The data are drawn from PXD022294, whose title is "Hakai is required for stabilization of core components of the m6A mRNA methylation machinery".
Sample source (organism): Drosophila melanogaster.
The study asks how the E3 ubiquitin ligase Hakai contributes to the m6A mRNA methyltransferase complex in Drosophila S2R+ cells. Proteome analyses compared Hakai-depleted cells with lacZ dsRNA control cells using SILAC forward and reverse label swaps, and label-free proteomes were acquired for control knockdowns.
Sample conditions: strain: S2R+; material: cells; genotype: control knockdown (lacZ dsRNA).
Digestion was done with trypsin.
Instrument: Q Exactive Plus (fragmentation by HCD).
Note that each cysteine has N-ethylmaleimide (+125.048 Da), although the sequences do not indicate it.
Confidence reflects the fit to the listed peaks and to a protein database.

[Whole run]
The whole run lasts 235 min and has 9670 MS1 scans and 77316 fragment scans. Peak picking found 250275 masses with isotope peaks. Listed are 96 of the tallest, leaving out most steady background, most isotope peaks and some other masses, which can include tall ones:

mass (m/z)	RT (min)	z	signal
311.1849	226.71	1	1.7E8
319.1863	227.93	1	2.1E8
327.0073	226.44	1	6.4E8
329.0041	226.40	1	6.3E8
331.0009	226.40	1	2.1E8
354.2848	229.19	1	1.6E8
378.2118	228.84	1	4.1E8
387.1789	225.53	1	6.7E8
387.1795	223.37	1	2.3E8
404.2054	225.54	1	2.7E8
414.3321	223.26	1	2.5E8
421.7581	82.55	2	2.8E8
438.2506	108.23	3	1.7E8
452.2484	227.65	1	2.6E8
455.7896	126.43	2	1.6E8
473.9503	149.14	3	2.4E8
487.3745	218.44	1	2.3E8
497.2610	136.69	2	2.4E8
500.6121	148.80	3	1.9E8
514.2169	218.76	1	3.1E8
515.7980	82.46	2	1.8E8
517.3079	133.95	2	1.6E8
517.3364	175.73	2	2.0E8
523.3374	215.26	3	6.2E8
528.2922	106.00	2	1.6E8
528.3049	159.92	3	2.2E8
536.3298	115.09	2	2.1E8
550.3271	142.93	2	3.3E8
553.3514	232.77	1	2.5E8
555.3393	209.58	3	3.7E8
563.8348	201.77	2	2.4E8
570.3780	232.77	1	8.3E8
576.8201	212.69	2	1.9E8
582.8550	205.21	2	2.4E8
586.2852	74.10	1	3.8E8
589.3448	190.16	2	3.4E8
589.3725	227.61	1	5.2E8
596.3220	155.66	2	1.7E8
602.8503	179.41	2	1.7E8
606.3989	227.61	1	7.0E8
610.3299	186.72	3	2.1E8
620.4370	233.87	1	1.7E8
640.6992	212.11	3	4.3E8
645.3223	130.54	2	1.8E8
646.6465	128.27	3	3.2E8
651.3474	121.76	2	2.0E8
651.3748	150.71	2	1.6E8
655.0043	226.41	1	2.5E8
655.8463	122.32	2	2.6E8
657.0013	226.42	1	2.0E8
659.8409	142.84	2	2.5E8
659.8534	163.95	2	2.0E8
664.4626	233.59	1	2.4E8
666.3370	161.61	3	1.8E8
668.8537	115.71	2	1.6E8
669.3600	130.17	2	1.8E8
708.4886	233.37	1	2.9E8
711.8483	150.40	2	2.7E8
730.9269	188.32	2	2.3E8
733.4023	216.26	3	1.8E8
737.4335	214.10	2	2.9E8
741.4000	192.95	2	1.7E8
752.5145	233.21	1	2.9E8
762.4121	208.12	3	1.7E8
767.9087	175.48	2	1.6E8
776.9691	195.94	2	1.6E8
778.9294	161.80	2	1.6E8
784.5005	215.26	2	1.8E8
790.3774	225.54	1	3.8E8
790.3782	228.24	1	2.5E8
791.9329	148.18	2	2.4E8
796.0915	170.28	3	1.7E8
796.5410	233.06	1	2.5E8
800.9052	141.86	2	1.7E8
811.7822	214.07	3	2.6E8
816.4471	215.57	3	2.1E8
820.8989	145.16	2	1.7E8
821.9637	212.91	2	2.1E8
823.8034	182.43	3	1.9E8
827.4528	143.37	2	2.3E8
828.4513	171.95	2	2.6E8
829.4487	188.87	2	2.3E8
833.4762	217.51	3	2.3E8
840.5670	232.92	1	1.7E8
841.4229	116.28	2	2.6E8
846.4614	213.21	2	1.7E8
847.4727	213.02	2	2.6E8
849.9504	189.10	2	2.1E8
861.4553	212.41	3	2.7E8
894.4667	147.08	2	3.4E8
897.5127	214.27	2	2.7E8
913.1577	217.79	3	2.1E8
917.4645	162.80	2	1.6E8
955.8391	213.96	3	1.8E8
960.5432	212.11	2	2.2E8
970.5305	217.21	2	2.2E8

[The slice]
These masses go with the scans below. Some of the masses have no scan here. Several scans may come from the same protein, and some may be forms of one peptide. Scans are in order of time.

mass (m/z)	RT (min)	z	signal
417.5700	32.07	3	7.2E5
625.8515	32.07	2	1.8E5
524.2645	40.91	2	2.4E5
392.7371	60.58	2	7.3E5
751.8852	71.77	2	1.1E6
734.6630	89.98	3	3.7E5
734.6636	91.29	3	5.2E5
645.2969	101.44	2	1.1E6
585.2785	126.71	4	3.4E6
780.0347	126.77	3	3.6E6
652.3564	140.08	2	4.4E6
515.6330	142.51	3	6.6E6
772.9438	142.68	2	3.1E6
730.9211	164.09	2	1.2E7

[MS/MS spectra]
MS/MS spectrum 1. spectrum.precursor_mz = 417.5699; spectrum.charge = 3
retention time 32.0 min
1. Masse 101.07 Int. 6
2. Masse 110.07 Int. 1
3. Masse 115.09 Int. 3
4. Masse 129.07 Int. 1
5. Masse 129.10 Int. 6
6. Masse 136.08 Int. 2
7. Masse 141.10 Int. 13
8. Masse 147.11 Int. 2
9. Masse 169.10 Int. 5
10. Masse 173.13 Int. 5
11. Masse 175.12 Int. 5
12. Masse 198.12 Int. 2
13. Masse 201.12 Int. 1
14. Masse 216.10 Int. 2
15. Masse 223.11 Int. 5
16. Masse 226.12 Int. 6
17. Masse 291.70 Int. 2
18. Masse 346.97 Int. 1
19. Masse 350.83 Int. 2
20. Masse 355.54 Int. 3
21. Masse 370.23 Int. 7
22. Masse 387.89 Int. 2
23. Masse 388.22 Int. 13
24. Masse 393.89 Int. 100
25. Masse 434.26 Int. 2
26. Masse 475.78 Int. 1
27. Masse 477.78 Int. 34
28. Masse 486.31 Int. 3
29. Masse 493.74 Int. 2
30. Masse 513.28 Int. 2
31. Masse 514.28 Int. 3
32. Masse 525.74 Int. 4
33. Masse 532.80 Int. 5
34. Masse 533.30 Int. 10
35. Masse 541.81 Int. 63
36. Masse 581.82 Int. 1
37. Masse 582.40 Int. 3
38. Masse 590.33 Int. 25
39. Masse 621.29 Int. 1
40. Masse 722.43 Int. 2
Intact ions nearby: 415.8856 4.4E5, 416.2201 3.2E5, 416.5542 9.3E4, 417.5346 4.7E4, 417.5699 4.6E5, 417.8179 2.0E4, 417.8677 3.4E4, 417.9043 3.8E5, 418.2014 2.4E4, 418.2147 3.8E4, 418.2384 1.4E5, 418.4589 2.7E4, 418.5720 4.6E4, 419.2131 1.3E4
Top candidate: APQSQPRPLTR
Confidence in the match: 99%
Lower-ranked matches: nothing close
Protein: Uncharacterized protein, isoform B (EP(2)2054, A1Z9K0)
Identified fragments:
175.12	y1 +R
486.31	y4 +PLT
370.23	y6^2 +PR
434.26	y7^2 +Q
477.78	y8^2 +S
541.81	y9^2 +Q
590.33	y10^2 +P
393.89	y10^3
169.10	b2 +AP
722.43	y6-NH3
532.80	y9-H2O^2
533.30	y9-NH3^2
581.82	y10-NH3^2
141.10	a2
198.12	internal PQ-CO
216.10	internal QS
226.12	internal PQ
101.07	imm Q

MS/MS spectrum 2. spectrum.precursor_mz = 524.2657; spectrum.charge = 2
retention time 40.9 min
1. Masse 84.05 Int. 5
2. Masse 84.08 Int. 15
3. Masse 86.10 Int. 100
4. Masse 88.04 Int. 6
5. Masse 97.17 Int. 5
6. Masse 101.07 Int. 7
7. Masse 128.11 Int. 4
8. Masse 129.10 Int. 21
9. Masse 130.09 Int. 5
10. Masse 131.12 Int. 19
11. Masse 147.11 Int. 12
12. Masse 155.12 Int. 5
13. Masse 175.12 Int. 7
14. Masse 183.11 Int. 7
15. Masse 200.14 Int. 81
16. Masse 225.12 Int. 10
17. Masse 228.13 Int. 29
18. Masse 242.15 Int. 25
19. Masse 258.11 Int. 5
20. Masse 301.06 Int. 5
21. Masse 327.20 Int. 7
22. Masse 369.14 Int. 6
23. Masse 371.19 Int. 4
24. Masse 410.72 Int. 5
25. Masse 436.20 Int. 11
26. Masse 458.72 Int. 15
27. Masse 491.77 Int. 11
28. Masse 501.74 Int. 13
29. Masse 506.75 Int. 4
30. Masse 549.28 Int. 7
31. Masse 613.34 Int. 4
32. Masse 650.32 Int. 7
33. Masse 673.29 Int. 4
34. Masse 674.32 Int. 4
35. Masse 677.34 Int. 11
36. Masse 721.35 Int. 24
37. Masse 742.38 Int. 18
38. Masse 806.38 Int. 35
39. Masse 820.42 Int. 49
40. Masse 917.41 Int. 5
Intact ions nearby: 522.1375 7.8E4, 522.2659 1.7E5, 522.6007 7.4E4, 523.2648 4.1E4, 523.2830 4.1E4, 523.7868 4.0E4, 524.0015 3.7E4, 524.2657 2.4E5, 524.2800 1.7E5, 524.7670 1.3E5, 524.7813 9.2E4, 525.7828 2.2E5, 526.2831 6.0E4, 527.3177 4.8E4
Top candidate: IQEQLNM[+15.9949]R
Confidence in the match: 99%
Lower-ranked matches: nothing close
Protein: Uncharacterized protein, isoform B (EP(2)2054, A1Z9K0)
Identified fragments:
175.12	y1 +R
436.20	y3 +NM[+15.9949]
549.28	y4 +L
677.34	y5 +Q
806.38	y6 +E
242.15	b2 +IQ
371.19	b3 +E
613.34	y5-CH4SO
742.38	y6-CH4SO
917.41	y7-NH3
458.72	y7-H2O^2
225.12	b2-NH3
84.05	imm E-H2O
86.10	imm L/I
101.07	imm Q
Further peaks fit a co-eluting peptide: NIVAMDKEK/2 at m/z 524.28, with y1 147.11, b2 228.13, b3 327.20, y5 650.32, y6 721.35, y7 820.42

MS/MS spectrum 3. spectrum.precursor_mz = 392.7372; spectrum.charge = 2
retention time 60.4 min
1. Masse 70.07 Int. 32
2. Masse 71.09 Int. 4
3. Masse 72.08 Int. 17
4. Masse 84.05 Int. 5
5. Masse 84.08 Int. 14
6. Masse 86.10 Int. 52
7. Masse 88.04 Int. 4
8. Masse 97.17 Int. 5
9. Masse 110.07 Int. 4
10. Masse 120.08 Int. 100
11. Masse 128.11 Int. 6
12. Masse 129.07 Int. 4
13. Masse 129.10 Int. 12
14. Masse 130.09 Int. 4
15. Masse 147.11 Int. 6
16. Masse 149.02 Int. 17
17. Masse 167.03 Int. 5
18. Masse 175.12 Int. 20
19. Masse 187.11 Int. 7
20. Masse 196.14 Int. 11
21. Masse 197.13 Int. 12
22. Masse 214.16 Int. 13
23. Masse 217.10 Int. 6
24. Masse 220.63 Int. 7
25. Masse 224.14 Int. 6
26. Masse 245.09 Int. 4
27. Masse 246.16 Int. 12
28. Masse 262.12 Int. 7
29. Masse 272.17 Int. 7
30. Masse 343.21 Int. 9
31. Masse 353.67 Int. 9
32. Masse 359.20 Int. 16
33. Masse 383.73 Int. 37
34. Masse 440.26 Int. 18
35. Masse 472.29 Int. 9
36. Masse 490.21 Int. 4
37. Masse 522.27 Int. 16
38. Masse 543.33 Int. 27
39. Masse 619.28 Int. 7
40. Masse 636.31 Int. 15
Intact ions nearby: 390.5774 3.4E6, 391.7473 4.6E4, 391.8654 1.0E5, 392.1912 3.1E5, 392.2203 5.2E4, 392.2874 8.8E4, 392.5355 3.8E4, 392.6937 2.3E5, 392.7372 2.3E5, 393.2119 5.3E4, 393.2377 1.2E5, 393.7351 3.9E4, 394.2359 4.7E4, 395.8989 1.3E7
Top candidate: QIALSPR
Confidence in the match: 99%
Lower-ranked matches: nothing close
Protein: Uncharacterized protein, isoform B (EP(2)2054, A1Z9K0)
Identified fragments:
175.12	y1 +R
272.17	y2 +P
359.20	y3 +S
472.29	y4 +L
543.33	y5 +A
224.14	b2-H2O
214.16	a2
383.73	prec-H2O^2
70.07	imm P
84.05	imm Q-NH3
86.10	imm L/I

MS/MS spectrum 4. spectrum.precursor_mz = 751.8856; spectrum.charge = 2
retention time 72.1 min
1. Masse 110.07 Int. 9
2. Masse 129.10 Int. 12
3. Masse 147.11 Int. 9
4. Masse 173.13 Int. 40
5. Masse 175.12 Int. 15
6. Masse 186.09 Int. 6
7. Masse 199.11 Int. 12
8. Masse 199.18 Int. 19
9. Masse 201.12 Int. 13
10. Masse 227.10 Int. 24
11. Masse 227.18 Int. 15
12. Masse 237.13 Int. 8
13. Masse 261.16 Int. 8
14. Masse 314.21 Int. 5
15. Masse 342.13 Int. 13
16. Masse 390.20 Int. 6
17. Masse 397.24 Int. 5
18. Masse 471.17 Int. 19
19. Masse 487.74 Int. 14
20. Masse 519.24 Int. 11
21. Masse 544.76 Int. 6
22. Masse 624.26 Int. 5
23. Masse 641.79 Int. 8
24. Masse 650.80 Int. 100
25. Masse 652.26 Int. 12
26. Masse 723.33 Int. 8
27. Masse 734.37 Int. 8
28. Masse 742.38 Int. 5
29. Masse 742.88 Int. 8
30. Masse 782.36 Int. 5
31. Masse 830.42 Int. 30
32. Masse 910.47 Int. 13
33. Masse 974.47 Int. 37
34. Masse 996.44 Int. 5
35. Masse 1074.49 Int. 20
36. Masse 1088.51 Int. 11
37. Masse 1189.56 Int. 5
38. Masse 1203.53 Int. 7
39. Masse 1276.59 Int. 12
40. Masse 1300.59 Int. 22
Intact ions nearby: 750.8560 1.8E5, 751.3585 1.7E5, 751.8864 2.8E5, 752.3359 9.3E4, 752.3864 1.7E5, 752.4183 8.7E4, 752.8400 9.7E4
Top candidate: LISTNPEQM[+15.9949]QAVR
Confidence in the match: 90%
Lower-ranked matches: nothing close
Protein: Uncharacterized protein, isoform B (EP(2)2054, A1Z9K0)
Identified fragments:
175.12	y1 +R
974.47	y8
487.74	y8^2
1088.51	y9 +N
544.76	y9^2
1189.56	y10 +T
1276.59	y11 +S
227.18	b2 +LI
314.21	b3 +S
910.47	y8-CH4SO
397.24	b4-H2O
199.18	a2
742.88	prec-H2O^2
Further peaks fit a co-eluting peptide: TVPEDEPTIEENK/2 at m/z 750.86, with y1 147.11, b2 201.12, y2 261.16, y3 390.20, y4 519.24, y7 830.42, y9 1074.49, y10 1203.53, y11 1300.59

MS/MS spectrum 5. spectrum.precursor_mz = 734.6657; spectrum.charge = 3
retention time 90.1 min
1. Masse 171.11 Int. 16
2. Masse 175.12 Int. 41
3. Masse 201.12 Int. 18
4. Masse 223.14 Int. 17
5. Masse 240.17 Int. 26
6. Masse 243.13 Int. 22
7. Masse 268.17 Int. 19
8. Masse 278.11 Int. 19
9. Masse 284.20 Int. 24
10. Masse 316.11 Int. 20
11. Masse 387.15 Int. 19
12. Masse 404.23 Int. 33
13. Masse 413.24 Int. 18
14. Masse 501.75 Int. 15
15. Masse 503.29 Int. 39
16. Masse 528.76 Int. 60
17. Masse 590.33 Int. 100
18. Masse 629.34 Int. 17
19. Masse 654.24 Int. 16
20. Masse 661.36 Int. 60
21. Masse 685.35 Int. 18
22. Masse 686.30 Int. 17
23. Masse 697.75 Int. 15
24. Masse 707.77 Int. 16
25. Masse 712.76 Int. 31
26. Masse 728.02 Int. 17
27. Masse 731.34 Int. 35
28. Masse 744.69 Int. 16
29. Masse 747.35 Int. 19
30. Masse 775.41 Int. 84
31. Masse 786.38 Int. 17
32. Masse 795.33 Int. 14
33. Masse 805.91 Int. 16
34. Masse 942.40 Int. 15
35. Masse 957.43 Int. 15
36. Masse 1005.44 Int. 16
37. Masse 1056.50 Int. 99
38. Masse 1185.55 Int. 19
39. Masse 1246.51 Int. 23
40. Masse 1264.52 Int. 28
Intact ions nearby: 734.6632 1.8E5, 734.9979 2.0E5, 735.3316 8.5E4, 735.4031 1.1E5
Top candidate: KCYQVEEDGSYNASVQTR
Confidence in the match: 99%
Lower-ranked matches: nothing close
Protein: Uncharacterized protein, isoform B (EP(2)2054, A1Z9K0)
Identified fragments:
175.12	y1 +R
404.23	y3 +QT
503.29	y4 +V
590.33	y5 +S
661.36	y6 +A
775.41	y7 +N
747.35	b5
1005.44	b7 +EE
1264.52	b10 +DGS
1246.51	b10-H2O

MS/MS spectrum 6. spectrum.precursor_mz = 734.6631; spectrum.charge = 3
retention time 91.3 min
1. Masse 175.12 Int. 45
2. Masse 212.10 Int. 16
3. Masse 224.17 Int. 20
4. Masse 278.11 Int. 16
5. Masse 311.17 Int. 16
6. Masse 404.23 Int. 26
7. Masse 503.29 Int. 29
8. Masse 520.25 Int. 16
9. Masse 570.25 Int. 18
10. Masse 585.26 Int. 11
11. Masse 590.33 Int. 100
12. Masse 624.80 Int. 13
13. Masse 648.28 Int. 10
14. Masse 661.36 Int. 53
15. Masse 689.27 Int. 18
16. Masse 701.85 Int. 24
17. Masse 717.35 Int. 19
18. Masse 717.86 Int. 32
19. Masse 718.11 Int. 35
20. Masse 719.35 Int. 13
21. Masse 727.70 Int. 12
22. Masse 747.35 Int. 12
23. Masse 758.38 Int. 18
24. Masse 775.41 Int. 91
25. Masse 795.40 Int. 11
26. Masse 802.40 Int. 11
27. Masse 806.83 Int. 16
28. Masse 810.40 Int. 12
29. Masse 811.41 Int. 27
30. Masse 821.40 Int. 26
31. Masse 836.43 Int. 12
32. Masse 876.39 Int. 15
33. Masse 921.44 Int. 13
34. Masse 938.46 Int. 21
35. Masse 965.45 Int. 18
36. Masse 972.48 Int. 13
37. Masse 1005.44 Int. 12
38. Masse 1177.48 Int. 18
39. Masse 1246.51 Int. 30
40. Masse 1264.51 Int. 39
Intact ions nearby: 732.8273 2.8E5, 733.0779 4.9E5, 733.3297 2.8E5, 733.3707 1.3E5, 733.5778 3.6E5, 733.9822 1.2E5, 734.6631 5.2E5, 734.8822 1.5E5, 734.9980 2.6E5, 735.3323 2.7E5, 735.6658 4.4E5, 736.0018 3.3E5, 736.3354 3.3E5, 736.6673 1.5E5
The same precursor as scan 5. Recurring here: scan 5's b7, b10, y1, y3, y4, y5, y6 and y7.
Top candidate: KCYQVEEDGSYNASVQTR
Confidence in the match: 99%
Lower-ranked matches: nothing close
Protein: Uncharacterized protein, isoform B (EP(2)2054, A1Z9K0)
Identified fragments:
175.12	y1 +R
404.23	y3 +QT
503.29	y4 +V
590.33	y5 +S
661.36	y6 +A
775.41	y7 +N
938.46	y8 +Y
648.28	b4
747.35	b5 +V
876.39	b6 +E
1005.44	b7 +E
1177.48	b9 +DG
1264.51	b10 +S
806.83	b13^2 +YNA
758.38	y7-NH3
921.44	y8-NH3
1246.51	b10-H2O
719.35	a5
278.11	internal YN

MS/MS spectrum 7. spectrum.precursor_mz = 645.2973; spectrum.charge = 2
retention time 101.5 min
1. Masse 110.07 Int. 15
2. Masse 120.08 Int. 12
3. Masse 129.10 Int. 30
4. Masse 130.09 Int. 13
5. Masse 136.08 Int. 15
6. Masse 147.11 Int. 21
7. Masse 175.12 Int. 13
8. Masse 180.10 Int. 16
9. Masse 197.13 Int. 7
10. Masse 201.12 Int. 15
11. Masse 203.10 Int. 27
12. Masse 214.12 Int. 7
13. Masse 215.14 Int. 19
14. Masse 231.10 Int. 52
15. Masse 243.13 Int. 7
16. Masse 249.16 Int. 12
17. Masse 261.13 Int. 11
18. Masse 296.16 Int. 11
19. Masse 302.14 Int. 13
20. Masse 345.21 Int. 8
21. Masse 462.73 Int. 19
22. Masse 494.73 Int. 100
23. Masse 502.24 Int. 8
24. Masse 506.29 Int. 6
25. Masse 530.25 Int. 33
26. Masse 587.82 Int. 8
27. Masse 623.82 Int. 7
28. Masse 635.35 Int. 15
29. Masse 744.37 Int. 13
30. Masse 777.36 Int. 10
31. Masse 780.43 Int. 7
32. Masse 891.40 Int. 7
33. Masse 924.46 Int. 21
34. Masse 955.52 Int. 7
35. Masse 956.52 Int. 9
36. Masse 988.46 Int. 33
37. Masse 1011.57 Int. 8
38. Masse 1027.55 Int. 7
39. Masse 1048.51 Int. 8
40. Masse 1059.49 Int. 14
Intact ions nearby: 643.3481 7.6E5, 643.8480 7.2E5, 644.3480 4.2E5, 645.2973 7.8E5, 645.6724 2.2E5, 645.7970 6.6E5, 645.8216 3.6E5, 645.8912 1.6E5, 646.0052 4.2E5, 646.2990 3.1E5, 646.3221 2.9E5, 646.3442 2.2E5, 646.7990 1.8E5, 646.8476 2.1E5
Top candidate: TEAPM[+15.9949]EIVCR
Confidence in the match: 99%
Lower-ranked matches: nothing close
Protein: Uncharacterized protein, isoform B (EP(2)2054, A1Z9K0)
Identified fragments:
175.12	y1 +R
502.24	y3 +VC
744.37	y5 +EI
891.40	y6 +M[+15.9949]
988.46	y7 +P
494.73	y7^2
1059.49	y8 +A
530.25	y8^2
231.10	b2 +TE
302.14	b3 +A
924.46	y7-CH4SO
462.73	y7-CH4SO^2
203.10	a2
215.14	internal EI-CO
243.13	internal EI

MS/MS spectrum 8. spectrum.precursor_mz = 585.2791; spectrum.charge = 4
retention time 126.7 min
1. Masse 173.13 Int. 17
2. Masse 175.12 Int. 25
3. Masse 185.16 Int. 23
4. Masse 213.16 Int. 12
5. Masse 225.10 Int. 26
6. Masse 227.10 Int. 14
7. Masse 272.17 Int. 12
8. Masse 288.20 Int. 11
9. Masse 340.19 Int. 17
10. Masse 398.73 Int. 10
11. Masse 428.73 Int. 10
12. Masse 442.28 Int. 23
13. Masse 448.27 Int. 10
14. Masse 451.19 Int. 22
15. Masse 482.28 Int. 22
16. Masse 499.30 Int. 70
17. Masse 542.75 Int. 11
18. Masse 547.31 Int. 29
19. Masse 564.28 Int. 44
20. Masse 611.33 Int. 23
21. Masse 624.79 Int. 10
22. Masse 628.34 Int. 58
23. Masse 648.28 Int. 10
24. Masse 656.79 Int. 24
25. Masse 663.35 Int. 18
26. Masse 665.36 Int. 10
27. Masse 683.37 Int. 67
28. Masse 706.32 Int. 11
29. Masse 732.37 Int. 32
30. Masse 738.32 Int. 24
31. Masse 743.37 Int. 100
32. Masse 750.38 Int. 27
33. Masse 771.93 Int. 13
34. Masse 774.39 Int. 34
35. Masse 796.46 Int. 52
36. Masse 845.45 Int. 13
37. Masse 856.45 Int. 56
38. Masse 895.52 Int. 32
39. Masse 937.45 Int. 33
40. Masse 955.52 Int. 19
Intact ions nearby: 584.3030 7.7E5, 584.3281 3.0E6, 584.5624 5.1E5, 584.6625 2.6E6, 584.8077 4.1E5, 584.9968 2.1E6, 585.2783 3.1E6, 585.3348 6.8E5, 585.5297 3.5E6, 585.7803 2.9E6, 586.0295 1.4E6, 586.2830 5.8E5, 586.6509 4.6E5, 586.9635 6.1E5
Top candidate: SHPEIVSLYNNM[+15.9949]YYEGHLR
Confidence in the match: 99%
Lower-ranked matches: nothing close
Protein: Uncharacterized protein, isoform B (EP(2)2054, A1Z9K0)
Identified fragments:
175.12	y1 +R
288.20	y2 +L
482.28	y4 +GH
611.33	y5 +E
774.39	y6 +Y
937.45	y7 +Y
542.75	y8^2 +M[+15.9949]
656.79	y10^2 +NN
738.32	y11^2 +Y
225.10	b2 +SH
451.19	b4 +PE
564.28	b5 +I
663.35	b6 +V
750.38	b7 +S
624.79	y10-CH4SO^2
648.28	y10-NH3^2
706.32	y11-CH4SO^2
732.37	b7-H2O
845.45	b8-H2O
340.19	internal PEI
Further peaks fit a co-eluting peptide: NKPETIIVLDEGPAVR/3 at m/z 584.33, with y4 442.28, y5 499.30, y6 628.34, b6 683.37, y7 743.37, b7 796.46, y8 856.45, b8 895.52, y9 955.52

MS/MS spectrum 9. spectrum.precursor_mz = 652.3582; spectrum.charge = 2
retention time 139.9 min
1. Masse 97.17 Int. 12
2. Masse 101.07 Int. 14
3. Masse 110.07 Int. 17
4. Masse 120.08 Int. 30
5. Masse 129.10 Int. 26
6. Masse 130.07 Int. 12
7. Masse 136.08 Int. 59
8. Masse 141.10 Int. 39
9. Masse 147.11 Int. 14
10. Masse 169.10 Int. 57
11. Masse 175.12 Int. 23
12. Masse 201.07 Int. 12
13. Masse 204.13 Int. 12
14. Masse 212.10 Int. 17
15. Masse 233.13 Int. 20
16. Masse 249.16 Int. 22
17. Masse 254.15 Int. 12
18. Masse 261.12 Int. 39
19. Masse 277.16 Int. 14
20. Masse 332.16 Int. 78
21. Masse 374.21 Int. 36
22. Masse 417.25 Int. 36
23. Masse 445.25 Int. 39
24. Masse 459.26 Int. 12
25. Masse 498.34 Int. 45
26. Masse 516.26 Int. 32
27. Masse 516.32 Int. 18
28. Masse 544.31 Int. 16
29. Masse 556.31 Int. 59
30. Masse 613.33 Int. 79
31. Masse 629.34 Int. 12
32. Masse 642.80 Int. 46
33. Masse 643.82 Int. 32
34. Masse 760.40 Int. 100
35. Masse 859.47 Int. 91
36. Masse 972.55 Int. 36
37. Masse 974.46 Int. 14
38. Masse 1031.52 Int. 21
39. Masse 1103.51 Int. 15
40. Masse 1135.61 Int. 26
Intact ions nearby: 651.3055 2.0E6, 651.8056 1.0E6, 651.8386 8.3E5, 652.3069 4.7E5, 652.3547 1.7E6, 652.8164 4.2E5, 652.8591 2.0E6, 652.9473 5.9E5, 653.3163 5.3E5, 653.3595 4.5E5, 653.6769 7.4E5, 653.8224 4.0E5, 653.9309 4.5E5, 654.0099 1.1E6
Top candidate: APYIVFGPPGTGK
Confidence in the match: 99%
Lower-ranked matches: nothing close
Protein: Uncharacterized protein, isoform B (EP(2)2054, A1Z9K0)
Identified fragments:
147.11	y1 +K
204.13	y2 +G
459.26	y5 +PGT
556.31	y6 +P
613.33	y7 +G
760.40	y8 +F
859.47	y9 +V
972.55	y10 +I
1135.61	y11 +Y
169.10	b2 +AP
332.16	b3 +Y
445.25	b4 +I
544.31	b5 +V
129.10	y1-H2O
141.10	a2
417.25	a4
516.32	a5
233.13	internal PY-CO
249.16	internal YI-CO
261.12	internal PY
277.16	internal YI
374.21	internal PYI
120.08	imm F
136.08	imm Y

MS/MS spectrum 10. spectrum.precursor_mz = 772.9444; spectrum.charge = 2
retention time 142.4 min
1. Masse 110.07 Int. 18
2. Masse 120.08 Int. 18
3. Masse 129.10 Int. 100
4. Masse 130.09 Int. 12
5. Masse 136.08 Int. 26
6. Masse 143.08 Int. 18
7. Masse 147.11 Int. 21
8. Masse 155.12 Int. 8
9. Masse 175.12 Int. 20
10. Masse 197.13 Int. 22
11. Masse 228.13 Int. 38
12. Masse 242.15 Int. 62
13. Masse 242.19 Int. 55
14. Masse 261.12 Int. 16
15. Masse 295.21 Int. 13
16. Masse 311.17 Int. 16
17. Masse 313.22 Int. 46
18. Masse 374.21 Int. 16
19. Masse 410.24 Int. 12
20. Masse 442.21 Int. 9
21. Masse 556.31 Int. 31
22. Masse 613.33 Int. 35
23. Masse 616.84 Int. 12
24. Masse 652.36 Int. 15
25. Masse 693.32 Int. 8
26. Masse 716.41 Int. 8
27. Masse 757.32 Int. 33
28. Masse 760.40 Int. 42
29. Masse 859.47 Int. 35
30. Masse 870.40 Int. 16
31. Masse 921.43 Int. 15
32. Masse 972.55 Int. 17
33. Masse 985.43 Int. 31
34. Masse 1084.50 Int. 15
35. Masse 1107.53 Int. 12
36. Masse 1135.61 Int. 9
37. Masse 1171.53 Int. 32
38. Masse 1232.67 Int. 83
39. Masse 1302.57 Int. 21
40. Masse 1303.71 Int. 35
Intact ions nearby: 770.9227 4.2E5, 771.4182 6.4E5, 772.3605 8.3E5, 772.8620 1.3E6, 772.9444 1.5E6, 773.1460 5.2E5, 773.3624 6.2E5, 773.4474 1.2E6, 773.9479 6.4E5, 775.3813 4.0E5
Against scan 9, the neutral mass is about 241.17 Da heavier. Shared peaks include scan 9's y1, y6, y7, y8, y9, y10 and y11.
Top candidate: LKAPYIVFGPPGTGK
Confidence in the match: 99%
Lower-ranked matches: nothing close
Protein: Uncharacterized protein, isoform B (EP(2)2054, A1Z9K0)
Identified fragments:
147.11	y1 +K
556.31	y6
613.33	y7 +G
760.40	y8 +F
859.47	y9 +V
972.55	y10 +I
1135.61	y11 +Y
1232.67	y12 +P
616.84	y12^2
1303.71	y13 +A
652.36	y13^2
716.41	y14^2 +K
242.19	b2 +LK
313.22	b3 +A
129.10	y1-H2O
130.09	y1-NH3
295.21	b3-H2O
261.12	internal PY
374.21	internal PYI
120.08	imm F
136.08	imm Y

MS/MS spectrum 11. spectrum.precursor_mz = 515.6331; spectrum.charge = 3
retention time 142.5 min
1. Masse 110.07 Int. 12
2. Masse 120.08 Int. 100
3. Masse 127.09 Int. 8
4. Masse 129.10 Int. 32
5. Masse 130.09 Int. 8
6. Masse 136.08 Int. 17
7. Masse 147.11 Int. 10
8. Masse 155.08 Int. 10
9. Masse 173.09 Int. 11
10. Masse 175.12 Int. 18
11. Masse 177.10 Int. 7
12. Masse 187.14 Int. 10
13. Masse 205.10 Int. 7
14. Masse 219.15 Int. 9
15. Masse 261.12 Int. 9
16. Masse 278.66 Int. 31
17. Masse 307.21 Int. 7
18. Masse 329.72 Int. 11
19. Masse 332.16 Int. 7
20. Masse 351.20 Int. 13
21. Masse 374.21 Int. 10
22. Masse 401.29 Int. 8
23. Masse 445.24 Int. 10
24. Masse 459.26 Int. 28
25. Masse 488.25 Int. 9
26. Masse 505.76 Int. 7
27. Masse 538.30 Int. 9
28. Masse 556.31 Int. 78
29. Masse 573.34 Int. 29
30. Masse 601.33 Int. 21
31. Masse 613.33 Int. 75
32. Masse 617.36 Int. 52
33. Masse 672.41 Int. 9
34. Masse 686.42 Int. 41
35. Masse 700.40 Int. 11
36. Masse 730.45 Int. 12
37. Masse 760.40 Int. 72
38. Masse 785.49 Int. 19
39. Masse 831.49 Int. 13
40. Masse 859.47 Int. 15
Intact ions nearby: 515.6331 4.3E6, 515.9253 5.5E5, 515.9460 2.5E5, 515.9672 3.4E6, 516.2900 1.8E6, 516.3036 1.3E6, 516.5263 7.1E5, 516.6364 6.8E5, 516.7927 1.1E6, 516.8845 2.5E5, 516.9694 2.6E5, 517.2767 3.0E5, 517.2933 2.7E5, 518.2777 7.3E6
The same neutral mass as scan 10, at another charge and at about the same time. Shared peaks include that scan's y1, y6, y7, y8 and y9.
Top candidate: LKAPYIVFGPPGTGK
Confidence in the match: 99%
Lower-ranked matches: nothing close
Protein: Uncharacterized protein, isoform B (EP(2)2054, A1Z9K0)
Identified fragments:
147.11	y1 +K
459.26	y5
556.31	y6 +P
278.66	y6^2
613.33	y7 +G
760.40	y8 +F
859.47	y9 +V
573.34	b5
686.42	b6 +I
785.49	b7 +V
129.10	y1-H2O
130.09	y1-NH3
173.09	y4-NH3^2
538.30	y6-H2O
127.09	internal GP-CO
155.08	internal GP
177.10	internal FG-CO
205.10	internal FG
261.12	internal PY
332.16	internal APY
374.21	internal PYI
445.24	internal APYI
120.08	imm F
136.08	imm Y

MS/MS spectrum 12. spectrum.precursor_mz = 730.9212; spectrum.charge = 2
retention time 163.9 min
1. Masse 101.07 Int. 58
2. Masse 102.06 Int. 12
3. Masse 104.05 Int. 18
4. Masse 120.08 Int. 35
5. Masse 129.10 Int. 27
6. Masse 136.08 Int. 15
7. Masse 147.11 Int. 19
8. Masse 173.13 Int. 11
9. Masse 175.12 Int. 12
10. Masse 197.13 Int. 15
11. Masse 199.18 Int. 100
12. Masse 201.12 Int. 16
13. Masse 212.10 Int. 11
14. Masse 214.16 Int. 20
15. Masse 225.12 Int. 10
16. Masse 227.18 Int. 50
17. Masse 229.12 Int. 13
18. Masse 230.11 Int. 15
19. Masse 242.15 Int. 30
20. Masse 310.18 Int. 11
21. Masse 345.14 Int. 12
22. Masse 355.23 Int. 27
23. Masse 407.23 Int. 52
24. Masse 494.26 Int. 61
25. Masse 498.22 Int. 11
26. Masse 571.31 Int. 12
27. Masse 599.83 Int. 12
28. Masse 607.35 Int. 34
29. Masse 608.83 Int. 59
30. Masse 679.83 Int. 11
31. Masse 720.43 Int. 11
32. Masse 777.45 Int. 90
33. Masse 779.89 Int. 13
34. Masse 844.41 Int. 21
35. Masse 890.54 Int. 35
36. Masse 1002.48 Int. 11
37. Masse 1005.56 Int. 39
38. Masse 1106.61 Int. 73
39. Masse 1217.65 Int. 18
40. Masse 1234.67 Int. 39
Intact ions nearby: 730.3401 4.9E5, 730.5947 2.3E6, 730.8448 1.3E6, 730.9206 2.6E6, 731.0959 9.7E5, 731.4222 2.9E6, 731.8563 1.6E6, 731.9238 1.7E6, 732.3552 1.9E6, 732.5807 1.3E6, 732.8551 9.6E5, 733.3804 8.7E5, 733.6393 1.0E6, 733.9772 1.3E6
Top candidate: LLQTDIGIISPYK
Confidence in the match: 99%
Lower-ranked matches: nothing close
Protein: Uncharacterized protein, isoform B (EP(2)2054, A1Z9K0)
Identified fragments:
147.11	y1 +K
310.18	y2 +Y
407.23	y3 +P
494.26	y4 +S
607.35	y5 +I
720.43	y6 +I
777.45	y7 +G
890.54	y8 +I
1005.56	y9 +D
1106.61	y10 +T
1234.67	y11 +Q
227.18	b2 +LL
355.23	b3 +Q
571.31	b5 +TD
129.10	y1-H2O
1217.65	y11-NH3
608.83	y11-H2O^2
199.18	a2
173.13	internal IS-CO
201.12	internal IS
212.10	internal QT-H2O
214.16	internal LQ-CO
229.12	internal DI
230.11	internal QT
242.15	internal LQ
345.14	internal QTD
101.07	imm Q
136.08	imm Y

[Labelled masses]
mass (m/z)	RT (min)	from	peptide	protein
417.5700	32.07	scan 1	APQSQPRPLTR	Uncharacterized protein, isoform B (A1Z9K0)
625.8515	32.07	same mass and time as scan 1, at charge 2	APQSQPRPLTR	Uncharacterized protein, isoform B (A1Z9K0)
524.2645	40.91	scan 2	IQEQLNM[+15.9949]R	Uncharacterized protein, isoform B (A1Z9K0)
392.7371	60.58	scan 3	QIALSPR	Uncharacterized protein, isoform B (A1Z9K0)
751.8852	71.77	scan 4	LISTNPEQM[+15.9949]QAVR	Uncharacterized protein, isoform B (A1Z9K0)
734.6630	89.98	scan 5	KCYQVEEDGSYNASVQTR	Uncharacterized protein, isoform B (A1Z9K0)
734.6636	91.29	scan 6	KCYQVEEDGSYNASVQTR	Uncharacterized protein, isoform B (A1Z9K0)
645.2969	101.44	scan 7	TEAPM[+15.9949]EIVCR	Uncharacterized protein, isoform B (A1Z9K0)
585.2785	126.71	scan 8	SHPEIVSLYNNM[+15.9949]YYEGHLR	Uncharacterized protein, isoform B (A1Z9K0)
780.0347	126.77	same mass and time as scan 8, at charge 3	SHPEIVSLYNNM[+15.9949]YYEGHLR	Uncharacterized protein, isoform B (A1Z9K0)
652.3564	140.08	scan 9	APYIVFGPPGTGK	Uncharacterized protein, isoform B (A1Z9K0)
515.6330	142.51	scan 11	LKAPYIVFGPPGTGK	Uncharacterized protein, isoform B (A1Z9K0)
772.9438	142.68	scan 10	LKAPYIVFGPPGTGK	Uncharacterized protein, isoform B (A1Z9K0)
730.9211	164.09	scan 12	LLQTDIGIISPYK	Uncharacterized protein, isoform B (A1Z9K0)

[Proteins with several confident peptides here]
- Scans 1, 2, 3, 4, 5, 6, 7, 8, 9, 10, 11 and 12: 10 peptides of Uncharacterized protein, isoform B (EP(2)2054, A1Z9K0). These scans cover residues 609-643, 687-697, 824-841, 848-876, 934-946 and 952-959 of its 1333 residues.